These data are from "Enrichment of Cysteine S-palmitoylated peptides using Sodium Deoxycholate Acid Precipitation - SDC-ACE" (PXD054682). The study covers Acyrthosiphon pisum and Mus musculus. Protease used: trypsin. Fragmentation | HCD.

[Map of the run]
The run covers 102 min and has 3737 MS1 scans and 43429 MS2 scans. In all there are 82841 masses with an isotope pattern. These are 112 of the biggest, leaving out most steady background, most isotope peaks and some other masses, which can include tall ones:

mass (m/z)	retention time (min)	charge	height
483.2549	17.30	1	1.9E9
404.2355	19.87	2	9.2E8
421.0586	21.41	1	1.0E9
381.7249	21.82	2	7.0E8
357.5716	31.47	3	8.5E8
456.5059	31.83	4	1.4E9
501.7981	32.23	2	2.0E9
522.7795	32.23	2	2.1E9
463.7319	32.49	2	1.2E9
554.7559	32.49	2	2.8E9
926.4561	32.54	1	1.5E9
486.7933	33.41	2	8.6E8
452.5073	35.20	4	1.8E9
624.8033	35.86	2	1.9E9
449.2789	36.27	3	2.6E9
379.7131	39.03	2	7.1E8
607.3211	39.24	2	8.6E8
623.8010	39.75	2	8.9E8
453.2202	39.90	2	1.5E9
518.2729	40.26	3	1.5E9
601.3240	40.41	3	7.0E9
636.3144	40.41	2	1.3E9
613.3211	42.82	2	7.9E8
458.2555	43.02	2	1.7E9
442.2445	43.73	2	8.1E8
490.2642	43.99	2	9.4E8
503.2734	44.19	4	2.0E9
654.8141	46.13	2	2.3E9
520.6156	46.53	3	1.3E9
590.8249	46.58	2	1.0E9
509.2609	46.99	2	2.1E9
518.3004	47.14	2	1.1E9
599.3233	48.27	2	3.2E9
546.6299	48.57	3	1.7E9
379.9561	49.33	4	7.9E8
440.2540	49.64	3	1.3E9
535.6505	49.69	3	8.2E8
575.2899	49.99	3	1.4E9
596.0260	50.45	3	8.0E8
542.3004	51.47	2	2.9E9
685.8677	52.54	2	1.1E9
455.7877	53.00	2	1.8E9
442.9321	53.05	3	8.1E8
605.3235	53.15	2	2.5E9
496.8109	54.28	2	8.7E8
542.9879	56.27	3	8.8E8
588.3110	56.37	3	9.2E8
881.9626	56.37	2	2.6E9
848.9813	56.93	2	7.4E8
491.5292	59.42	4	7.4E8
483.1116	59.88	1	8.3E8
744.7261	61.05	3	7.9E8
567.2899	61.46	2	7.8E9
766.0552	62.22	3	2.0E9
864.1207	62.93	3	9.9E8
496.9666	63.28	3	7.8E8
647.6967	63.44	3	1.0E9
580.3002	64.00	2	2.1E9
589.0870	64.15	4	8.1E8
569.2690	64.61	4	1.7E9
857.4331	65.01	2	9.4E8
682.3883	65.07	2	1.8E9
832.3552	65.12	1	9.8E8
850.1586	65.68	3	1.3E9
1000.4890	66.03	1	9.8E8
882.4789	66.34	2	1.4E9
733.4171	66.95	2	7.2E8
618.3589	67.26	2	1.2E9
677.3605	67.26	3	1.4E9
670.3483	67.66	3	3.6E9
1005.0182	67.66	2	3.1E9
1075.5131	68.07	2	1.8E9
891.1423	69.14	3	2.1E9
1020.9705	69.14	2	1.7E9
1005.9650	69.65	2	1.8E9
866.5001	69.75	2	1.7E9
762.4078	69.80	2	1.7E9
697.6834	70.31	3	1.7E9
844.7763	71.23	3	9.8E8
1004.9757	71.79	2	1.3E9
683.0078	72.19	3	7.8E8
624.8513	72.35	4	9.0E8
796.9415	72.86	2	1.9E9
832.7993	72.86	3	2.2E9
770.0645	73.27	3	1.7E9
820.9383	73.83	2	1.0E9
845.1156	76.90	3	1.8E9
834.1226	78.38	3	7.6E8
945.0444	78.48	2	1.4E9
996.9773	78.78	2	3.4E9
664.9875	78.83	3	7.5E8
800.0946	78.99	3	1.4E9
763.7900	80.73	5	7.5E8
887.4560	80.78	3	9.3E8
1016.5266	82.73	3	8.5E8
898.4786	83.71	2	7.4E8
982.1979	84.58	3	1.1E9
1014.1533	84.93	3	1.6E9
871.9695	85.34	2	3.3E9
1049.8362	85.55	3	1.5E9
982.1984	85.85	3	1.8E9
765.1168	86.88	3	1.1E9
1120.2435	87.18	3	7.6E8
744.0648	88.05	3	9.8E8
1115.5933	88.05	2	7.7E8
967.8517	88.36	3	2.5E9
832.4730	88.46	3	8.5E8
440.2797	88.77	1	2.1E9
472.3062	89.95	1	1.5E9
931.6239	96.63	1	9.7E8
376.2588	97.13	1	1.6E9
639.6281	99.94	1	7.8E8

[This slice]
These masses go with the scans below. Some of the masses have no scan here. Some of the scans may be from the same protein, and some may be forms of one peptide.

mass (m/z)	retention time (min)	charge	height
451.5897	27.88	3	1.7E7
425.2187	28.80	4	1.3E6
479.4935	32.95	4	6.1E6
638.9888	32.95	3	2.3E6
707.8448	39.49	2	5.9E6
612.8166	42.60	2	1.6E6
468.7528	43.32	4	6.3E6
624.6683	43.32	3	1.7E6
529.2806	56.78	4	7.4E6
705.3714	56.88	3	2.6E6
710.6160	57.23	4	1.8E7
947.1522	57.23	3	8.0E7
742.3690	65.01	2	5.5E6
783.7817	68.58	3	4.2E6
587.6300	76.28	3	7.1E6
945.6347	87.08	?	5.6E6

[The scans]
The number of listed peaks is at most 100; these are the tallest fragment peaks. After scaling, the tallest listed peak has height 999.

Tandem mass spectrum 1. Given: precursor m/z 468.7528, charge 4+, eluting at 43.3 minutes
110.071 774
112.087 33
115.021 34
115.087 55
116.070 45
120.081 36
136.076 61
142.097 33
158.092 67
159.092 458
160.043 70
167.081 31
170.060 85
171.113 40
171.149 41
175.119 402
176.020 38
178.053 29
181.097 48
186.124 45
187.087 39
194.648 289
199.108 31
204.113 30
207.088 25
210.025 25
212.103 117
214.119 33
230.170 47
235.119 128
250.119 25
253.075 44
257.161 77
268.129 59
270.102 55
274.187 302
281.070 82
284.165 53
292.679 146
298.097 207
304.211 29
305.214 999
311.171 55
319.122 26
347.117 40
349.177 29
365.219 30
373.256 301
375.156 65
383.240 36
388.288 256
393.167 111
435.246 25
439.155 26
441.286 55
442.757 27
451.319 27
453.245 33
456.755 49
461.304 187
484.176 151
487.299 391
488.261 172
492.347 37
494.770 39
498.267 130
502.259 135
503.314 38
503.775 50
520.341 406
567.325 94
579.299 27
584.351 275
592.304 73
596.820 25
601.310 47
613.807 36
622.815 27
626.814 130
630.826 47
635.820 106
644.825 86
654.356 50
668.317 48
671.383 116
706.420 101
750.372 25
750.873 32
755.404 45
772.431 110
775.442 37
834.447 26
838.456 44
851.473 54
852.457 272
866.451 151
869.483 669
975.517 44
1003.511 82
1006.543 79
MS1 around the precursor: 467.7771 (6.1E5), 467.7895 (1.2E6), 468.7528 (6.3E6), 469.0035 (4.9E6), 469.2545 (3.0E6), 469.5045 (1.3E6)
Possible identities:
1. SK[TMTpro]WC[Carbamidomethyl]HPTSPNVVR | 99%
Protein: Translation initiation factor eIF2B subunit epsilon (Eif2b5, Q8CHW4)
Assignments:
110.07 H immonium
112.09 R-NH3 immonium
158.09 y1-NH3
159.09 W immonium
171.11 PT-CO internal
175.12 y1
181.10 PT-H2O internal
186.12 NV-CO internal
199.11 PT internal
212.10 PN internal
214.12 NV internal
235.12 HP internal
257.16 y2-NH3
270.10 C[Carbamidomethyl]H-CO internal
274.19 y2
284.17 y5-NH3^2
292.68 y5^2
298.10 C[Carbamidomethyl]H internal
305.21 intact tag
311.17 PNV internal
319.12 WC[Carbamidomethyl]-CO internal
347.12 WC[Carbamidomethyl] internal
373.26 y3
435.25 y8^2
484.18 WC[Carbamidomethyl]H internal
487.30 y4
492.35 a2
494.77 y9-H2O^2
502.26 b5^2
503.31 b2-NH3
503.78 y9^2
520.34 b2
567.33 y5-NH3
584.35 y5
592.30 b7-H2O^2
601.31 b7^2
635.82 b8-H2O^2
644.83 b8^2
654.36 y6-NH3
668.32 y11-NH3^2
671.38 y6
706.42 b3
750.37 b10^2
750.87 b10^2 isotope
755.40 y7-NH3
772.43 y7
838.46 a4
851.47 y8-H2O
852.46 y8-NH3
866.45 b4
869.48 y8
975.52 a5
1003.51 b5
1006.54 y9

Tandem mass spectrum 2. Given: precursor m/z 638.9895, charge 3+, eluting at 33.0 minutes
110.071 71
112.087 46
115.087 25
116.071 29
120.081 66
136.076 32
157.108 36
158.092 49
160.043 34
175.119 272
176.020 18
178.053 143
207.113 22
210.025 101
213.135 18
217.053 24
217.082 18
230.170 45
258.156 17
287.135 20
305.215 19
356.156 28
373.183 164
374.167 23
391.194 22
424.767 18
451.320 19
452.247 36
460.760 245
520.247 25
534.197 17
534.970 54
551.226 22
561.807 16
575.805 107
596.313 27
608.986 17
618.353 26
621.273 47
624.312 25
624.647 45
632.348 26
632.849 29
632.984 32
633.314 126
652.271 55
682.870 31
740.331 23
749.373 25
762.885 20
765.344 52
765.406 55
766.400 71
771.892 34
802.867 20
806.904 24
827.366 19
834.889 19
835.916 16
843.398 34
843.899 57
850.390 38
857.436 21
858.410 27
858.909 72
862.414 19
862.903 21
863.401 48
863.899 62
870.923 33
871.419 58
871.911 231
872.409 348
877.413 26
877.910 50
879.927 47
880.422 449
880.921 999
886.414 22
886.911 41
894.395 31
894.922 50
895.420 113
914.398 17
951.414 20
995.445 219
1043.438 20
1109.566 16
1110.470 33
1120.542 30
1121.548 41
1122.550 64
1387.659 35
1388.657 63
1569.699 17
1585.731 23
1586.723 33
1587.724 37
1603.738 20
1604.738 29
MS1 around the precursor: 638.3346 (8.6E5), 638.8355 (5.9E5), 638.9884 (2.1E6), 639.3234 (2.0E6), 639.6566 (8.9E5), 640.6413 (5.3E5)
Possible identities:
1. RTDK[TMTpro]DTEITC[Carbamidomethyl]SER | 99%
Protein: Epithelial cell adhesion molecule (Epcam, Q99JW5)
Assignments:
112.09 R-NH3 immonium
157.11 y1-H2O
158.09 y1-NH3
175.12 y1
258.16 b2
287.14 y2-NH3
305.22 intact tag
356.16 b3-NH3
373.18 b3
374.17 y3-NH3
391.19 y3
452.25 b5-NH3^2
460.76 b5^2
534.20 y4-NH3
551.23 y4
575.81 b7^2
632.35 b8^2
632.85 b8^2 isotope
632.98 parent-H2O^3
633.31 parent-NH3^3
652.27 y5
682.87 b9^2
762.89 b10^2
771.89 y10^2
862.41 b12-NH3^2
870.92 b12^2
871.42 y12-NH3^2
879.93 y12^2
894.40 y7
995.45 y8
1110.47 y9

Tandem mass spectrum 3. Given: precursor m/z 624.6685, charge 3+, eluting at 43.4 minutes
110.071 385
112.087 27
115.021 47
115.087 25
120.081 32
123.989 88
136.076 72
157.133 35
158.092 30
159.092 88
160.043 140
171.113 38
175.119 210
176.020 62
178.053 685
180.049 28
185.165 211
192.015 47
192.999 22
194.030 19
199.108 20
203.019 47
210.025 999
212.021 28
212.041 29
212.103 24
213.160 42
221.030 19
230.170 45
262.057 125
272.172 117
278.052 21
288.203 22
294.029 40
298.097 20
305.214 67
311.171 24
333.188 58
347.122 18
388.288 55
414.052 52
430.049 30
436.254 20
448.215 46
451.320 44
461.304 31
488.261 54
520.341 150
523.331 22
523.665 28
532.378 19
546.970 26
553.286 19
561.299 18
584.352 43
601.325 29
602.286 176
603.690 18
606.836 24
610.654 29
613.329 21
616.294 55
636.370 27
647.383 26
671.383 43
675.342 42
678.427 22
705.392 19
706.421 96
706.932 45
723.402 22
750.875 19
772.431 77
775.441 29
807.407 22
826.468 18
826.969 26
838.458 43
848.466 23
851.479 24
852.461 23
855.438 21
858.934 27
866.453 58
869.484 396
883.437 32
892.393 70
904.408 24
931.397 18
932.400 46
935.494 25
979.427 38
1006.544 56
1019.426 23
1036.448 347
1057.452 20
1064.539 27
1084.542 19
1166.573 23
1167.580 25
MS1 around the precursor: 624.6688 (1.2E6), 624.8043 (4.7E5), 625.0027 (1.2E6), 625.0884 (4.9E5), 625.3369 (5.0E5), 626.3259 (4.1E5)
The same neutral mass as scan 1, at another charge and at about the same time. Shared peaks include scan 1's b3, b4, y1, y5, y6, y7, y8 and y9.
Possible identities:
1. SK[TMTpro]WC[Carbamidomethyl]HPTSPNVVR | 99%
Protein: Translation initiation factor eIF2B subunit epsilon (Eif2b5, Q8CHW4)
Assignments:
110.07 H immonium
112.09 R-NH3 immonium
158.09 y1-NH3
159.09 W immonium
175.12 y1
305.21 intact tag
311.17 PNV internal
520.34 b2
584.35 y5
671.38 y6
678.43 a3
706.42 b3
772.43 y7
838.46 a4
851.48 y8-H2O
852.46 y8-NH3
866.45 b4
869.48 y8
1006.54 y9
1166.57 y10
1167.58 y10 isotope

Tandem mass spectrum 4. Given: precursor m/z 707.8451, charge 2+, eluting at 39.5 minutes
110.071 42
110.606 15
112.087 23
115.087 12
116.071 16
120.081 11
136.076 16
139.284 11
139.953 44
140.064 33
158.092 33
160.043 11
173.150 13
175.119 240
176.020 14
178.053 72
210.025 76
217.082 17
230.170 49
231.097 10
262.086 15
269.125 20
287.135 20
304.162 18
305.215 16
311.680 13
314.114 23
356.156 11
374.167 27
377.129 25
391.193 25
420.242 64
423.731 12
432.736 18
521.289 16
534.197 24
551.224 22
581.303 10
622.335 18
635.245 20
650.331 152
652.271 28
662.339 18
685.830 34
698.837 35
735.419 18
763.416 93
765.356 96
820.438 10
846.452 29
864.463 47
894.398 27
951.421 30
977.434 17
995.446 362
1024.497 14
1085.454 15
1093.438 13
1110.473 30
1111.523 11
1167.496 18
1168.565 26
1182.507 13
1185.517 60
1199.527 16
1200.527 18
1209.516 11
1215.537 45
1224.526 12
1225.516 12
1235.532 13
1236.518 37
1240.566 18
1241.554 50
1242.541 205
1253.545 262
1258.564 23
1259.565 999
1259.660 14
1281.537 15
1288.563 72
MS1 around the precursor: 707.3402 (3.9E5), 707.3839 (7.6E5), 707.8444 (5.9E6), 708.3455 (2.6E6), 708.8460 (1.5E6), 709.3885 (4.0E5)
Compared with scan 2, the neutral mass is about 500.27 Da lighter. The peaks in common include that scan's y1, y3, y4, y5, y7 and y8.
Possible identities:
1. [TMTpro]-DTEITC[Carbamidomethyl]SER | 99%
Protein: Epithelial cell adhesion molecule (Epcam, Q99JW5)
Assignments:
112.09 R-NH3 immonium
158.09 y1-NH3
175.12 y1
287.14 y2-NH3
304.16 y2
305.22 intact tag
374.17 y3-NH3
391.19 y3
420.24 b1
521.29 b2
534.20 y4-NH3
551.22 y4
622.34 a3
635.25 y5-NH3
650.33 b3
652.27 y5
698.84 parent-H2O^2
735.42 a4
763.42 b4
765.36 y6
846.45 b5-H2O
864.46 b5
894.40 y7
977.43 y8-H2O
995.45 y8
1024.50 b6
1111.52 b7
1240.57 b8

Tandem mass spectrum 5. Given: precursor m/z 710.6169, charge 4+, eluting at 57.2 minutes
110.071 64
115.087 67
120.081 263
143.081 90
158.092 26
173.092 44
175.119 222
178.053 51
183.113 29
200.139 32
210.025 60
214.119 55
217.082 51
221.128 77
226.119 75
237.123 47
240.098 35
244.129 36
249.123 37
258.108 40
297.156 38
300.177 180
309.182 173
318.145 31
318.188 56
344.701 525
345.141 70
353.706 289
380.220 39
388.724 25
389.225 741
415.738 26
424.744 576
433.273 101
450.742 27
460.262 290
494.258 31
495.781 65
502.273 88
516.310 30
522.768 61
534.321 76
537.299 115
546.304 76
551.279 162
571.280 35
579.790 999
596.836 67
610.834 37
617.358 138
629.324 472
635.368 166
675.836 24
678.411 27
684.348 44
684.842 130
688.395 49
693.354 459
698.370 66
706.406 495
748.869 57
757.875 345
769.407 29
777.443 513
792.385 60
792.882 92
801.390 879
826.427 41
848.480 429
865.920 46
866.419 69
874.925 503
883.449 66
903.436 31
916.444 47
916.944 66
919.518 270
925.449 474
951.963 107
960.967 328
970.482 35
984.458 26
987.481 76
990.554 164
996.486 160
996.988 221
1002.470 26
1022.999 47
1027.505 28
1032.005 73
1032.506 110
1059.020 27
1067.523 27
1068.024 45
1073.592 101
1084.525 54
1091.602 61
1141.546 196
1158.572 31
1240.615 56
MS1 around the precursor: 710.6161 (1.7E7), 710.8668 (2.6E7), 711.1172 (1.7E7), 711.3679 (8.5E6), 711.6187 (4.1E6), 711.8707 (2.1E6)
Possible identities:
1. [TMTpro]-QTTAAAAATFSEQVGGGSGGAGRGGAAAR | 99%
Protein: Synapsin-1 (Syn1, O88935)
Assignments:
115.09 AA-CO internal
120.08 F immonium
143.08 AA internal
158.09 y1-NH3
173.09 TA internal
175.12 y1
214.12 AAA internal
217.08 SE internal
221.13 TF-CO internal
226.12 TAA-H2O internal
240.10 EQ-H2O internal
244.13 TAA internal
249.12 TF internal
258.11 EQ internal
345.14 SEQ internal
433.27 b1
450.74 y11^2
494.26 y12^2
502.27 y6
516.31 b2-H2O
522.77 y13^2
534.32 b2
551.28 y14^2
571.28 y15-NH3^2
579.79 y15^2
617.36 b3-H2O
629.32 y16^2
635.37 b3
678.41 a4
684.35 y17-H2O^2
684.84 y17-NH3^2
688.40 b4-H2O
693.35 y17^2
698.37 y8-NH3
706.41 b4
748.87 y18-H2O^2
757.88 y18^2
769.41 y9-NH3
777.44 b5
792.39 y19-H2O^2
792.88 y19-NH3^2
801.39 y19^2
826.43 y10-NH3
848.48 b6
865.92 y20-H2O^2
866.42 y20-NH3^2
874.93 y20^2
883.45 y11-NH3
916.44 y21-H2O^2
916.94 y21-NH3^2
919.52 b7
925.45 y21^2
951.96 y22-H2O^2
960.97 y22^2
970.48 y12-NH3
987.48 y23-H2O^2
990.55 b8
996.49 y23^2
996.99 y23^2 isotope
1023.00 y24-H2O^2
1027.51 y13-NH3
1032.01 y24^2
1032.51 y24^2 isotope
1059.02 y25-NH3^2
1067.52 y25^2
1068.02 y25^2 isotope
1073.59 b9-H2O
1084.53 y14-NH3
1091.60 b9
1141.55 y15-NH3
1158.57 y15
1240.62 y16-NH3

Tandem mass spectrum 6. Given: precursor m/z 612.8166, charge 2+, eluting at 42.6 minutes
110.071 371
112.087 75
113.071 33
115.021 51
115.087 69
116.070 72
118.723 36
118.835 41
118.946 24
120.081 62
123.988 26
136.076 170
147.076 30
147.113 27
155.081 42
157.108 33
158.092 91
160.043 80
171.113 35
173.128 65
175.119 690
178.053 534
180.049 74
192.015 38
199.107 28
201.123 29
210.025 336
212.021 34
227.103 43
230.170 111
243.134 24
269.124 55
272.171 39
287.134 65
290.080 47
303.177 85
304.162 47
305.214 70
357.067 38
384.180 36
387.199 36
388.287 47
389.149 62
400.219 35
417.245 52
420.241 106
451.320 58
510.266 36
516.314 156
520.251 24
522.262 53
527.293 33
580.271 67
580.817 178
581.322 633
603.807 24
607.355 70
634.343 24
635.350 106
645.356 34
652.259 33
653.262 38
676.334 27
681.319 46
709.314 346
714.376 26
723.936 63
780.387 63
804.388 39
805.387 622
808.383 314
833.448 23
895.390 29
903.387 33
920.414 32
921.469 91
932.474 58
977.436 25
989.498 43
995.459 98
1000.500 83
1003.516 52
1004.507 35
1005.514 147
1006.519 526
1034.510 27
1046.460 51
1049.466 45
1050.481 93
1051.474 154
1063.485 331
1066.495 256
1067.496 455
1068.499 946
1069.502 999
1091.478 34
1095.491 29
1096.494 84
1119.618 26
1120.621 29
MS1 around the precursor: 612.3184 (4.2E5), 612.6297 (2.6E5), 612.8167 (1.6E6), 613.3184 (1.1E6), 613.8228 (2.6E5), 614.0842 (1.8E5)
Possible identities:
1. [TMTpro]-DC[Carbamidomethyl]EVIER | 99%
Protein: Dynamin-1-like protein (Dnm1l, Q8K1M6)
Assignments:
112.09 R-NH3 immonium
157.11 y1-H2O
158.09 y1-NH3
175.12 y1
287.13 y2-NH3
304.16 y2
305.21 intact tag
389.15 C[Carbamidomethyl]EV internal
400.22 y3-NH3
417.25 y3
420.24 b1
516.31 y4
580.27 b2
603.81 parent-H2O^2
645.36 y5
681.32 a3
709.31 b3
780.39 a4
805.39 y6
808.38 b4
921.47 b5

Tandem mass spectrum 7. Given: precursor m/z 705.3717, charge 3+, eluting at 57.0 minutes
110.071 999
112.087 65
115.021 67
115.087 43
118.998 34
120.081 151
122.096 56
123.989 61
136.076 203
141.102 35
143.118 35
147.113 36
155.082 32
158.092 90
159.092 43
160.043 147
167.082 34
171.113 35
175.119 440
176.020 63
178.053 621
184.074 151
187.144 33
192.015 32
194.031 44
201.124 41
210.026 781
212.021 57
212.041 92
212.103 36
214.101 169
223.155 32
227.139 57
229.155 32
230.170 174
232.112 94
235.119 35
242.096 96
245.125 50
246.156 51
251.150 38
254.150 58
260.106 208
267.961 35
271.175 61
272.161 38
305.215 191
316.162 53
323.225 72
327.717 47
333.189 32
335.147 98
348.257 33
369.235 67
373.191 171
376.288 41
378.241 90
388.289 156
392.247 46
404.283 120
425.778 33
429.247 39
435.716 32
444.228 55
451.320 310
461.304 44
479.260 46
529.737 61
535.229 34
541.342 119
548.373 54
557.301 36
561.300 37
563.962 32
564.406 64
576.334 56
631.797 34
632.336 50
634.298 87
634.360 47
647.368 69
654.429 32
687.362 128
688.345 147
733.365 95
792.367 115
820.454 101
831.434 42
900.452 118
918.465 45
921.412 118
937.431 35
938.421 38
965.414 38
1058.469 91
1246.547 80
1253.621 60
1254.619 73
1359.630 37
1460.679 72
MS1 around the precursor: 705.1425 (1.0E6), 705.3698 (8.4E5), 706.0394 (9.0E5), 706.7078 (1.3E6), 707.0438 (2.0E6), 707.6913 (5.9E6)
Possible identities:
1. [TMTpro]-VHITLSTHEC[Carbamidomethyl]AGLSER | 99%
Protein: Pterin-4-alpha-carbinolamine dehydratase (Pcbd1, P61458)
Assignments:
110.07 H immonium
112.09 R-NH3 immonium
158.09 y1-NH3
175.12 y1
271.18 b2^2
305.22 intact tag
327.72 b3^2
369.24 b4-H2O^2
376.29 a1
378.24 b4^2
404.28 b1
425.78 b5-H2O^2
529.74 y9^2
541.34 b2
561.30 y5
632.34 y6
654.43 b3
792.37 y7
921.41 y8
1058.47 y9
1246.55 y11
1359.63 y12
1460.68 y13

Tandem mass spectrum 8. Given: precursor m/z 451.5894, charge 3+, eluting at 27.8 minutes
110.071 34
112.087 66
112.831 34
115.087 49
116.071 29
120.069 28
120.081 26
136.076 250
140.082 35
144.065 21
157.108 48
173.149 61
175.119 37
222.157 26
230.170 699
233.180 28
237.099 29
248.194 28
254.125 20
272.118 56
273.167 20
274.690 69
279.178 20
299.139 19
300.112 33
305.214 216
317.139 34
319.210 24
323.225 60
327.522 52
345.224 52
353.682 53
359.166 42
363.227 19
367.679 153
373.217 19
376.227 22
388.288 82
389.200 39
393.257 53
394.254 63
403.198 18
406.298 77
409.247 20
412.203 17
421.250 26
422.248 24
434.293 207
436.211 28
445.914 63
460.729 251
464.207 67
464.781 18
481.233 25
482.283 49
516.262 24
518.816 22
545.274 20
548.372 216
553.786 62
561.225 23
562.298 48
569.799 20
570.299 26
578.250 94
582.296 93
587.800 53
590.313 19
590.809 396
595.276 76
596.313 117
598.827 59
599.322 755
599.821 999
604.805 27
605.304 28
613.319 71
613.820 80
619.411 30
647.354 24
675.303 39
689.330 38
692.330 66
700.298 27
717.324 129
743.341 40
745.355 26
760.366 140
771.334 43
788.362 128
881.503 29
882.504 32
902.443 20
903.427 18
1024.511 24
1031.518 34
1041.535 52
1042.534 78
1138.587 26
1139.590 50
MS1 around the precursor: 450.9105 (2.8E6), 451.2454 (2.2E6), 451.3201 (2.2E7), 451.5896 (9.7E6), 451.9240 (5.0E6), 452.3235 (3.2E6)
Possible identities:
1. RC[Carbamidomethyl]FNRAPK[TMTpro] | 99%
Protein: Myozenin-2 (Myoz2, Q9JJW5)
Assignments:
112.09 R-NH3 immonium
120.08 F immonium
274.69 y2^2
300.11 b2-NH3
305.21 intact tag
317.14 b2
359.17 b5-NH3^2
367.68 b5^2
403.20 b6^2
434.29 y1-NH3
436.21 a3
445.91 parent-NH3^3
464.21 b3
518.82 y6^2
548.37 y2
561.23 b4-NH3
578.25 b4
590.31 y7-NH3^2
598.83 y7^2
619.41 y3
717.32 b5-NH3
788.36 b6-NH3
902.44 b7

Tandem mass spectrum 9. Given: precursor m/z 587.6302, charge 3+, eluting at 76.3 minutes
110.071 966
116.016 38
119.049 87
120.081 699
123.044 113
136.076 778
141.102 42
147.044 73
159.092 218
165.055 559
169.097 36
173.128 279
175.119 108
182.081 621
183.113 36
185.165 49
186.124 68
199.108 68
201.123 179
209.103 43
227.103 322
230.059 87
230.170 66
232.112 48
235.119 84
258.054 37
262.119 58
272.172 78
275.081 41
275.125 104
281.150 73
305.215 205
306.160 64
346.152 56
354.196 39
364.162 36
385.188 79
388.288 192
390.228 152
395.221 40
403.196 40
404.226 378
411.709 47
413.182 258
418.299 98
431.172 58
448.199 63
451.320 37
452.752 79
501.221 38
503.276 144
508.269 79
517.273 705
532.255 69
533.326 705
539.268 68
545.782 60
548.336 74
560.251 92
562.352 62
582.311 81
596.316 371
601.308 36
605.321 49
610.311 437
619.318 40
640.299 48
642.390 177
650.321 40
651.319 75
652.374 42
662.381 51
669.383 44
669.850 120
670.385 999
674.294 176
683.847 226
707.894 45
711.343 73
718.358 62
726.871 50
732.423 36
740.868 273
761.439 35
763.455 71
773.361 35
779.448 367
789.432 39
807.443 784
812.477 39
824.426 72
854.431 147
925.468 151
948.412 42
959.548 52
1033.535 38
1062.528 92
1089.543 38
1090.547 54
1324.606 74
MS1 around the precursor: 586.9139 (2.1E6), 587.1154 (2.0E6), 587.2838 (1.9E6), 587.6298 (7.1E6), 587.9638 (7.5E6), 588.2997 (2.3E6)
Possible identities:
1. [TMTpro]-LDHHPEWFNVY | 99%
Protein: Pterin-4-alpha-carbinolamine dehydratase (Pcbd1, P61458)
Assignments:
110.07 H immonium
120.08 F immonium
136.08 Y immonium
159.09 W immonium
182.08 y1
199.11 PE-CO internal
227.10 PE internal
235.12 HP internal
262.12 FN internal
275.13 HH internal
281.15 y2
305.22 intact tag
346.15 HPE-H2O internal
364.16 HPE internal
395.22 b4-H2O^2
404.23 b4^2
413.18 PEW internal
418.30 b1
448.20 WFN internal
452.75 b5^2
501.22 HHPE internal
508.27 b6-H2O^2
517.27 b6^2
533.33 b2
560.25 PEWF internal
601.31 b7-H2O^2
610.31 b7^2
642.39 a3
652.37 b3-H2O
670.39 b3
674.29 PEWFN internal
683.85 b8^2
740.87 b9^2
773.36 PEWFNV internal
779.45 a4
789.43 b4-H2O
807.44 b4
1033.54 b6

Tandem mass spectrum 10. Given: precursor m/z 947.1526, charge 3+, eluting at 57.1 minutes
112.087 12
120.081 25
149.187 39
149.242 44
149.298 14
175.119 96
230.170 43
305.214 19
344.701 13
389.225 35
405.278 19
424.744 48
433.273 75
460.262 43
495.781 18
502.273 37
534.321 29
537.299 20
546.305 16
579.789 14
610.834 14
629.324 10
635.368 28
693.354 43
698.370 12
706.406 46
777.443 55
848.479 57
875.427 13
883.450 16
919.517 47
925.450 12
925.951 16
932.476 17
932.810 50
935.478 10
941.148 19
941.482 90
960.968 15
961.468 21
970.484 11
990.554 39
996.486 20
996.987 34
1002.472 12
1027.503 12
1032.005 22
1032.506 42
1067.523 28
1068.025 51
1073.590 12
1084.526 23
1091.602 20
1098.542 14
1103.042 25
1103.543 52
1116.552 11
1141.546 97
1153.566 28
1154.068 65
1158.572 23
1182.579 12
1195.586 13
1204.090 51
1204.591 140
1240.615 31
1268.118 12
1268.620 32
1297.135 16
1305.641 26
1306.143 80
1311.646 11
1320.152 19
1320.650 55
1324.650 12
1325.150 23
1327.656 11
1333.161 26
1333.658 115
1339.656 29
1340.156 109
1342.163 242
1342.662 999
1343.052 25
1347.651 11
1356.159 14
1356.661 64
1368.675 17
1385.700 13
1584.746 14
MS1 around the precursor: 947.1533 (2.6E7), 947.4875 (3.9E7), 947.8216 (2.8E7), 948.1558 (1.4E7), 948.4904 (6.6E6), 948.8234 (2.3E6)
Same neutral mass as scan 5, in a different charge state and at about the same time. Shared peaks include scan 5's y15^2, y16^2, y17^2, y21^2, y22^2, y23^2, y24^2 and y25^2.
Possible identities:
1. [TMTpro]-QTTAAAAATFSEQVGGGSGGAGRGGAAAR | 99%
Protein: Synapsin-1 (Syn1, O88935)
Assignments:
112.09 R-NH3 immonium
120.08 F immonium
175.12 y1
305.21 intact tag
405.28 a1
433.27 b1
502.27 y6
534.32 b2
579.79 y15^2
629.32 y16^2
635.37 b3
693.35 y17^2
698.37 y8-NH3
706.41 b4
777.44 b5
848.48 b6
883.45 y11-NH3
919.52 b7
925.45 y21^2
925.95 y21^2 isotope
941.15 parent-H2O^3
941.48 parent-NH3^3
960.97 y22^2
961.47 y22^2 isotope
970.48 y12-NH3
990.55 b8
996.49 y23^2
996.99 y23^2 isotope
1027.50 y13-NH3
1032.01 y24^2
1032.51 y24^2 isotope
1067.52 y25^2
1068.03 y25^2 isotope
1073.59 b9-H2O
1084.53 y14-NH3
1091.60 b9
1103.04 y26^2
1103.54 y26^2 isotope
1141.55 y15-NH3
1153.57 y27^2
1154.07 y27^2 isotope
1158.57 y15
1195.59 y28-NH3^2
1204.09 y28^2
1204.59 y28^2 isotope
1240.62 y16-NH3
1324.65 b28-NH3^2
1325.15 b28-NH3^2 isotope
1333.16 b28^2
1368.68 y17-NH3
1385.70 y17
1584.75 y19-NH3

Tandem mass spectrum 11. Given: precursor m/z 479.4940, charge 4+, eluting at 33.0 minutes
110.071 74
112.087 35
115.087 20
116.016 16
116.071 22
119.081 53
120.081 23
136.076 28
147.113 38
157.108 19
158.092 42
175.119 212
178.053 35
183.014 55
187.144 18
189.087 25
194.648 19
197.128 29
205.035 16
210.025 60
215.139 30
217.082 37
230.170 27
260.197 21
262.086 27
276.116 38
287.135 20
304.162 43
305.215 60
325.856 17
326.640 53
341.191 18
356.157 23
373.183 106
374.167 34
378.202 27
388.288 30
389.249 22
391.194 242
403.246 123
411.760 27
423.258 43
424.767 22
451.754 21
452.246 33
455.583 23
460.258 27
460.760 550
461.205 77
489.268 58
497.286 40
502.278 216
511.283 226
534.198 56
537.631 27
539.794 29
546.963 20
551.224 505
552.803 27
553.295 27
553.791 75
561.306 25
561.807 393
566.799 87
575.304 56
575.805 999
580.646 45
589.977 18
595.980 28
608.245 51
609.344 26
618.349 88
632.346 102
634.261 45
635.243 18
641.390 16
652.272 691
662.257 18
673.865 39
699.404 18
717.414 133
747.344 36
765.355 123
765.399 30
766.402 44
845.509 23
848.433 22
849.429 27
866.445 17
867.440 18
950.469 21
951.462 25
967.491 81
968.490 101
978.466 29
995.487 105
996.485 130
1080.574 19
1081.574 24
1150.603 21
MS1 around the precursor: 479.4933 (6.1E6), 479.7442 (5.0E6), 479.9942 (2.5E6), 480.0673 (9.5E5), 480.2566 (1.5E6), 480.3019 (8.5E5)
The same neutral mass as scan 2, in a different charge state and at about the same time. Recurring here: that scan's b3, b5^2, b7^2, b8^2, y1, y3, y4 and y5.
Possible identities:
1. RTDK[TMTpro]DTEITC[Carbamidomethyl]SER | 99%
Protein: Epithelial cell adhesion molecule (Epcam, Q99JW5)
Assignments:
112.09 R-NH3 immonium
157.11 y1-H2O
158.09 y1-NH3
175.12 y1
187.14 IT-CO internal
189.09 TD-CO internal
197.13 IT-H2O internal
215.14 IT internal
217.08 TD internal
262.09 TC[Carbamidomethyl] internal
276.12 y4^2
287.14 y2-NH3
304.16 y2
305.22 intact tag
326.64 y5^2
341.19 b6^3
356.16 b3-NH3
373.18 b3
374.17 y3-NH3
391.19 y3
403.25 b4^2
451.75 b5-H2O^2
452.25 b5-NH3^2
455.58 b9^3
460.76 b5^2
502.28 b6-H2O^2
511.28 b6^2
534.20 y4-NH3
551.22 y4
566.80 b7-H2O^2
575.81 b7^2
632.35 b8^2
634.26 y5-H2O
635.24 y5-NH3
652.27 y5
673.87 b9-H2O^2
747.34 y6-H2O
765.36 y6
1150.60 b7

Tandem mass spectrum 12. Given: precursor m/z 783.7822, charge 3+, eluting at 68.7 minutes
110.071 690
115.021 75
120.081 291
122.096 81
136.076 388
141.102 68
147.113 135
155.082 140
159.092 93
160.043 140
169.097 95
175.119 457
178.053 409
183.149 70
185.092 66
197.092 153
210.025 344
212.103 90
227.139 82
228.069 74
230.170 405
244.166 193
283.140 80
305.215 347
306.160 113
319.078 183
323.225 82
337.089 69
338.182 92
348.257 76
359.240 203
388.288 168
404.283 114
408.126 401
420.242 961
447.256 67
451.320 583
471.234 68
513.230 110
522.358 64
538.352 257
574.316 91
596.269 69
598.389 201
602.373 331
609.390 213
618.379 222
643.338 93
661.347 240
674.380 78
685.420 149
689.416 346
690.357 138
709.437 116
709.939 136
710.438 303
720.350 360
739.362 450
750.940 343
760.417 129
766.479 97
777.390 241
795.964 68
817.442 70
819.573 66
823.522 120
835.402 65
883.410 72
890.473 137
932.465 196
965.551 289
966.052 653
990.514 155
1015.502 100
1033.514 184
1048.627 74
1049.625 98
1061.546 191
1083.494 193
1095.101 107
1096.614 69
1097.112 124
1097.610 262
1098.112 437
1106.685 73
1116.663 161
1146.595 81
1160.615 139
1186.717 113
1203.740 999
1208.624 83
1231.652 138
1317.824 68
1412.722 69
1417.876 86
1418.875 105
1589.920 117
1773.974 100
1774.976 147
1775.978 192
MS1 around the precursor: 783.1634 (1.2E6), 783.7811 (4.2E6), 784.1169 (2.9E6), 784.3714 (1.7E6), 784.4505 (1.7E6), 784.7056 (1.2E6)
Possible identities:
1. [TMTpro]-DPGSVGDTIPSAELVK[TMTpro]R | 99%
Protein: Proteasome activator complex subunit 4 (Psme4, Q5SSW2)
Assignments:
175.12 y1
305.22 intact tag
420.24 b1
513.23 PGSVGD internal
574.32 b3
602.37 y8^2
643.34 b4-H2O
661.35 b4
709.44 y10^2
709.94 y10^2 isotope
760.42 b5
817.44 b6
819.57 y4
932.47 b7
965.55 y16^2
966.05 y16^2 isotope
1015.50 b8-H2O
1033.51 b8
1106.69 y7
1146.60 b9
1186.72 y8-NH3
1203.74 y8
1417.88 y10
1418.88 y10 isotope
1589.92 y12

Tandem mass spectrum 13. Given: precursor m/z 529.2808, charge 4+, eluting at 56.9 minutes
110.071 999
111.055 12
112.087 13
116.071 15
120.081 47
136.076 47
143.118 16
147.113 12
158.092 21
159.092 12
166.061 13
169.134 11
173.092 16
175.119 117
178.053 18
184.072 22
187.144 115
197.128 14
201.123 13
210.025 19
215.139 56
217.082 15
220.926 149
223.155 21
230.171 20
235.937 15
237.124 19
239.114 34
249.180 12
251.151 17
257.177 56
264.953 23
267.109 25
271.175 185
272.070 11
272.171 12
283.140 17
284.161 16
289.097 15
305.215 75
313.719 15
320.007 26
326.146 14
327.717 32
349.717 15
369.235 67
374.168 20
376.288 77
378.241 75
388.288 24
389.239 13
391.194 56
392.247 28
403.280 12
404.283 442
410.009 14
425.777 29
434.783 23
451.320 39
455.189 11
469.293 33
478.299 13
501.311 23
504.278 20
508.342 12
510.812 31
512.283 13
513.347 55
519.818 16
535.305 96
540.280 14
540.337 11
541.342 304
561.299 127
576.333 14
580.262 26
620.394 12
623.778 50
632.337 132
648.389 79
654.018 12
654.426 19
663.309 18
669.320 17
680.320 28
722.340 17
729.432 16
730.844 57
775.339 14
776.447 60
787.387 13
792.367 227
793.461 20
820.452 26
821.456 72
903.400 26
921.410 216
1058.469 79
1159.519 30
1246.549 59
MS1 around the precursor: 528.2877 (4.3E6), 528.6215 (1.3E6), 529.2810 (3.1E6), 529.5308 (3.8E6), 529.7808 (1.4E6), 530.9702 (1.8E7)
Same neutral mass as scan 7, in a different charge state and at about the same time. The peaks in common include scan 7's b4^2, y1, y5, y6, y7, y8, y9 and y11.
Possible identities:
1. [TMTpro]-VHITLSTHEC[Carbamidomethyl]AGLSER | 99%
Protein: Pterin-4-alpha-carbinolamine dehydratase (Pcbd1, P61458)
Assignments:
110.07 H immonium
112.09 R-NH3 immonium
158.09 y1-NH3
175.12 y1
187.14 IT-CO internal
197.13 IT-H2O internal
201.12 LS internal
215.14 IT internal
217.08 SE internal
223.16 HI-CO internal
239.11 TH internal
251.15 HI internal
267.11 HE internal
271.18 b2^2
289.10 C[Carbamidomethyl]AG internal
305.22 intact tag
326.15 STH internal
327.72 b3^2
369.24 b4-H2O^2
374.17 y3-NH3
376.29 a1
378.24 b4^2
391.19 y3
404.28 b1
425.78 b5-H2O^2
434.78 b5^2
455.19 STHE internal
469.29 b6-H2O^2
478.30 b6^2
504.28 y4
513.35 a2
519.82 b7-H2O^2
541.34 b2
561.30 y5
580.26 y10^2
623.78 y11^2
632.34 y6
654.43 b3
680.32 y12^2
730.84 y13^2
775.34 y7-NH3
787.39 y14^2
792.37 y7
903.40 y8-H2O
921.41 y8
1058.47 y9
1159.52 y10
1246.55 y11

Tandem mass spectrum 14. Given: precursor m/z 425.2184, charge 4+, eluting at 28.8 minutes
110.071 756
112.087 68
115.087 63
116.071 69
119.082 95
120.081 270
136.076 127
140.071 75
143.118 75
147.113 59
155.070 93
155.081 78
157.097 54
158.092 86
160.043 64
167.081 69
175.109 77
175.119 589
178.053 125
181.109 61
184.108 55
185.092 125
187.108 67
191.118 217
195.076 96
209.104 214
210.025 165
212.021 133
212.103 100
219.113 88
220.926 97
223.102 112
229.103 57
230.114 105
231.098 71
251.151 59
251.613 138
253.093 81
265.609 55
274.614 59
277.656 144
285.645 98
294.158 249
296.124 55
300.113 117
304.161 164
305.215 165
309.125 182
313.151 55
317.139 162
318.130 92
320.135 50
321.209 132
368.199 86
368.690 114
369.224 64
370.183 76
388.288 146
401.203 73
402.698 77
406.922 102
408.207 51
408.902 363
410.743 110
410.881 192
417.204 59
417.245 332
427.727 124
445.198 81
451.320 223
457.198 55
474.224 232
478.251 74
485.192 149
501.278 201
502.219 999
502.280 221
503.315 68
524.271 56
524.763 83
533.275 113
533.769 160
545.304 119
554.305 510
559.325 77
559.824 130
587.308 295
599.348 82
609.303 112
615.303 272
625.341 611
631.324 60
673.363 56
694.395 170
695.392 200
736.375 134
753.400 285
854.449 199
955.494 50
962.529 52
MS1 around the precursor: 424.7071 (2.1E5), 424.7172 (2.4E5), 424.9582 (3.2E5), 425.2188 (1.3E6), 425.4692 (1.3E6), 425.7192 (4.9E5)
Possible identities:
1. C[Carbamidomethyl]RQGLQTTQAHLER | 99%
Protein: GTPase-activating protein and VPS9 domain-containing protein 1 (Gapvd1, Q6PAR5)
Assignments:
110.07 H immonium
112.09 R-NH3 immonium
158.09 y1-NH3
175.12 y1
181.11 AH-CO internal
209.10 AH internal
212.10 QT-H2O internal
223.10 b3^2
230.11 QT internal
251.15 HL internal
251.61 b4^2
277.66 y4^2
300.11 b2-NH3
304.16 y2
317.14 b2
368.20 y6-H2O^2
368.69 y6-NH3^2
417.20 a3
417.25 y3
427.73 y7^2
445.20 b3
474.22 a4
478.25 y8^2
485.19 b4-NH3
502.22 b4
533.28 y9-H2O^2
533.77 y9-NH3^2
554.31 y4
587.31 a5
615.30 b5
625.34 y5
736.38 y6-NH3
753.40 y6
854.45 y7
955.49 y8

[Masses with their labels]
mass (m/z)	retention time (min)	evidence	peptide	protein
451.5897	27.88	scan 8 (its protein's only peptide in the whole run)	RC[Carbamidomethyl]FNRAPK[TMTpro]	Myoz2 (rests on one peptide)
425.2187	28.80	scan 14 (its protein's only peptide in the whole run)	C[Carbamidomethyl]RQGLQTTQAHLER	Gapvd1 (rests on one peptide)
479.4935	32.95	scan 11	RTDK[TMTpro]DTEITC[Carbamidomethyl]SER	Epcam
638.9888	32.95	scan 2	RTDK[TMTpro]DTEITC[Carbamidomethyl]SER	Epcam
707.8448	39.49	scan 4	[TMTpro]-DTEITC[Carbamidomethyl]SER	Epcam
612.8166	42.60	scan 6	[TMTpro]-DC[Carbamidomethyl]EVIER	Dnm1l
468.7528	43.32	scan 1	SK[TMTpro]WC[Carbamidomethyl]HPTSPNVVR	Eif2b5
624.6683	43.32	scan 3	SK[TMTpro]WC[Carbamidomethyl]HPTSPNVVR	Eif2b5
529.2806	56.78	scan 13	[TMTpro]-VHITLSTHEC[Carbamidomethyl]AGLSER	Pcbd1
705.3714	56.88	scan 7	[TMTpro]-VHITLSTHEC[Carbamidomethyl]AGLSER	Pcbd1
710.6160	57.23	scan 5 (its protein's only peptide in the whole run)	[TMTpro]-QTTAAAAATFSEQVGGGSGGAGRGGAAAR	Syn1 (rests on one peptide)
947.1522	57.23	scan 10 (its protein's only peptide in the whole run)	[TMTpro]-QTTAAAAATFSEQVGGGSGGAGRGGAAAR	Syn1 (rests on one peptide)
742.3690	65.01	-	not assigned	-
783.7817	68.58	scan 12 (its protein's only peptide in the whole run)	[TMTpro]-DPGSVGDTIPSAELVK[TMTpro]R	Psme4 (rests on one peptide)
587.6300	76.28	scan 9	[TMTpro]-LDHHPEWFNVY	Pcbd1
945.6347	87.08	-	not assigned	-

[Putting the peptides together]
- Scans 2, 4 and 11: 2 peptides of Epithelial cell adhesion molecule (Epcam, Q99JW5). These scans cover residues 126-138 of its 315 residues.
- Scans 7, 9 and 13: 2 peptides of Pterin-4-alpha-carbinolamine dehydratase (Pcbd1, P61458). These scans cover residues 60-70 and 73-88 of its 104 residues.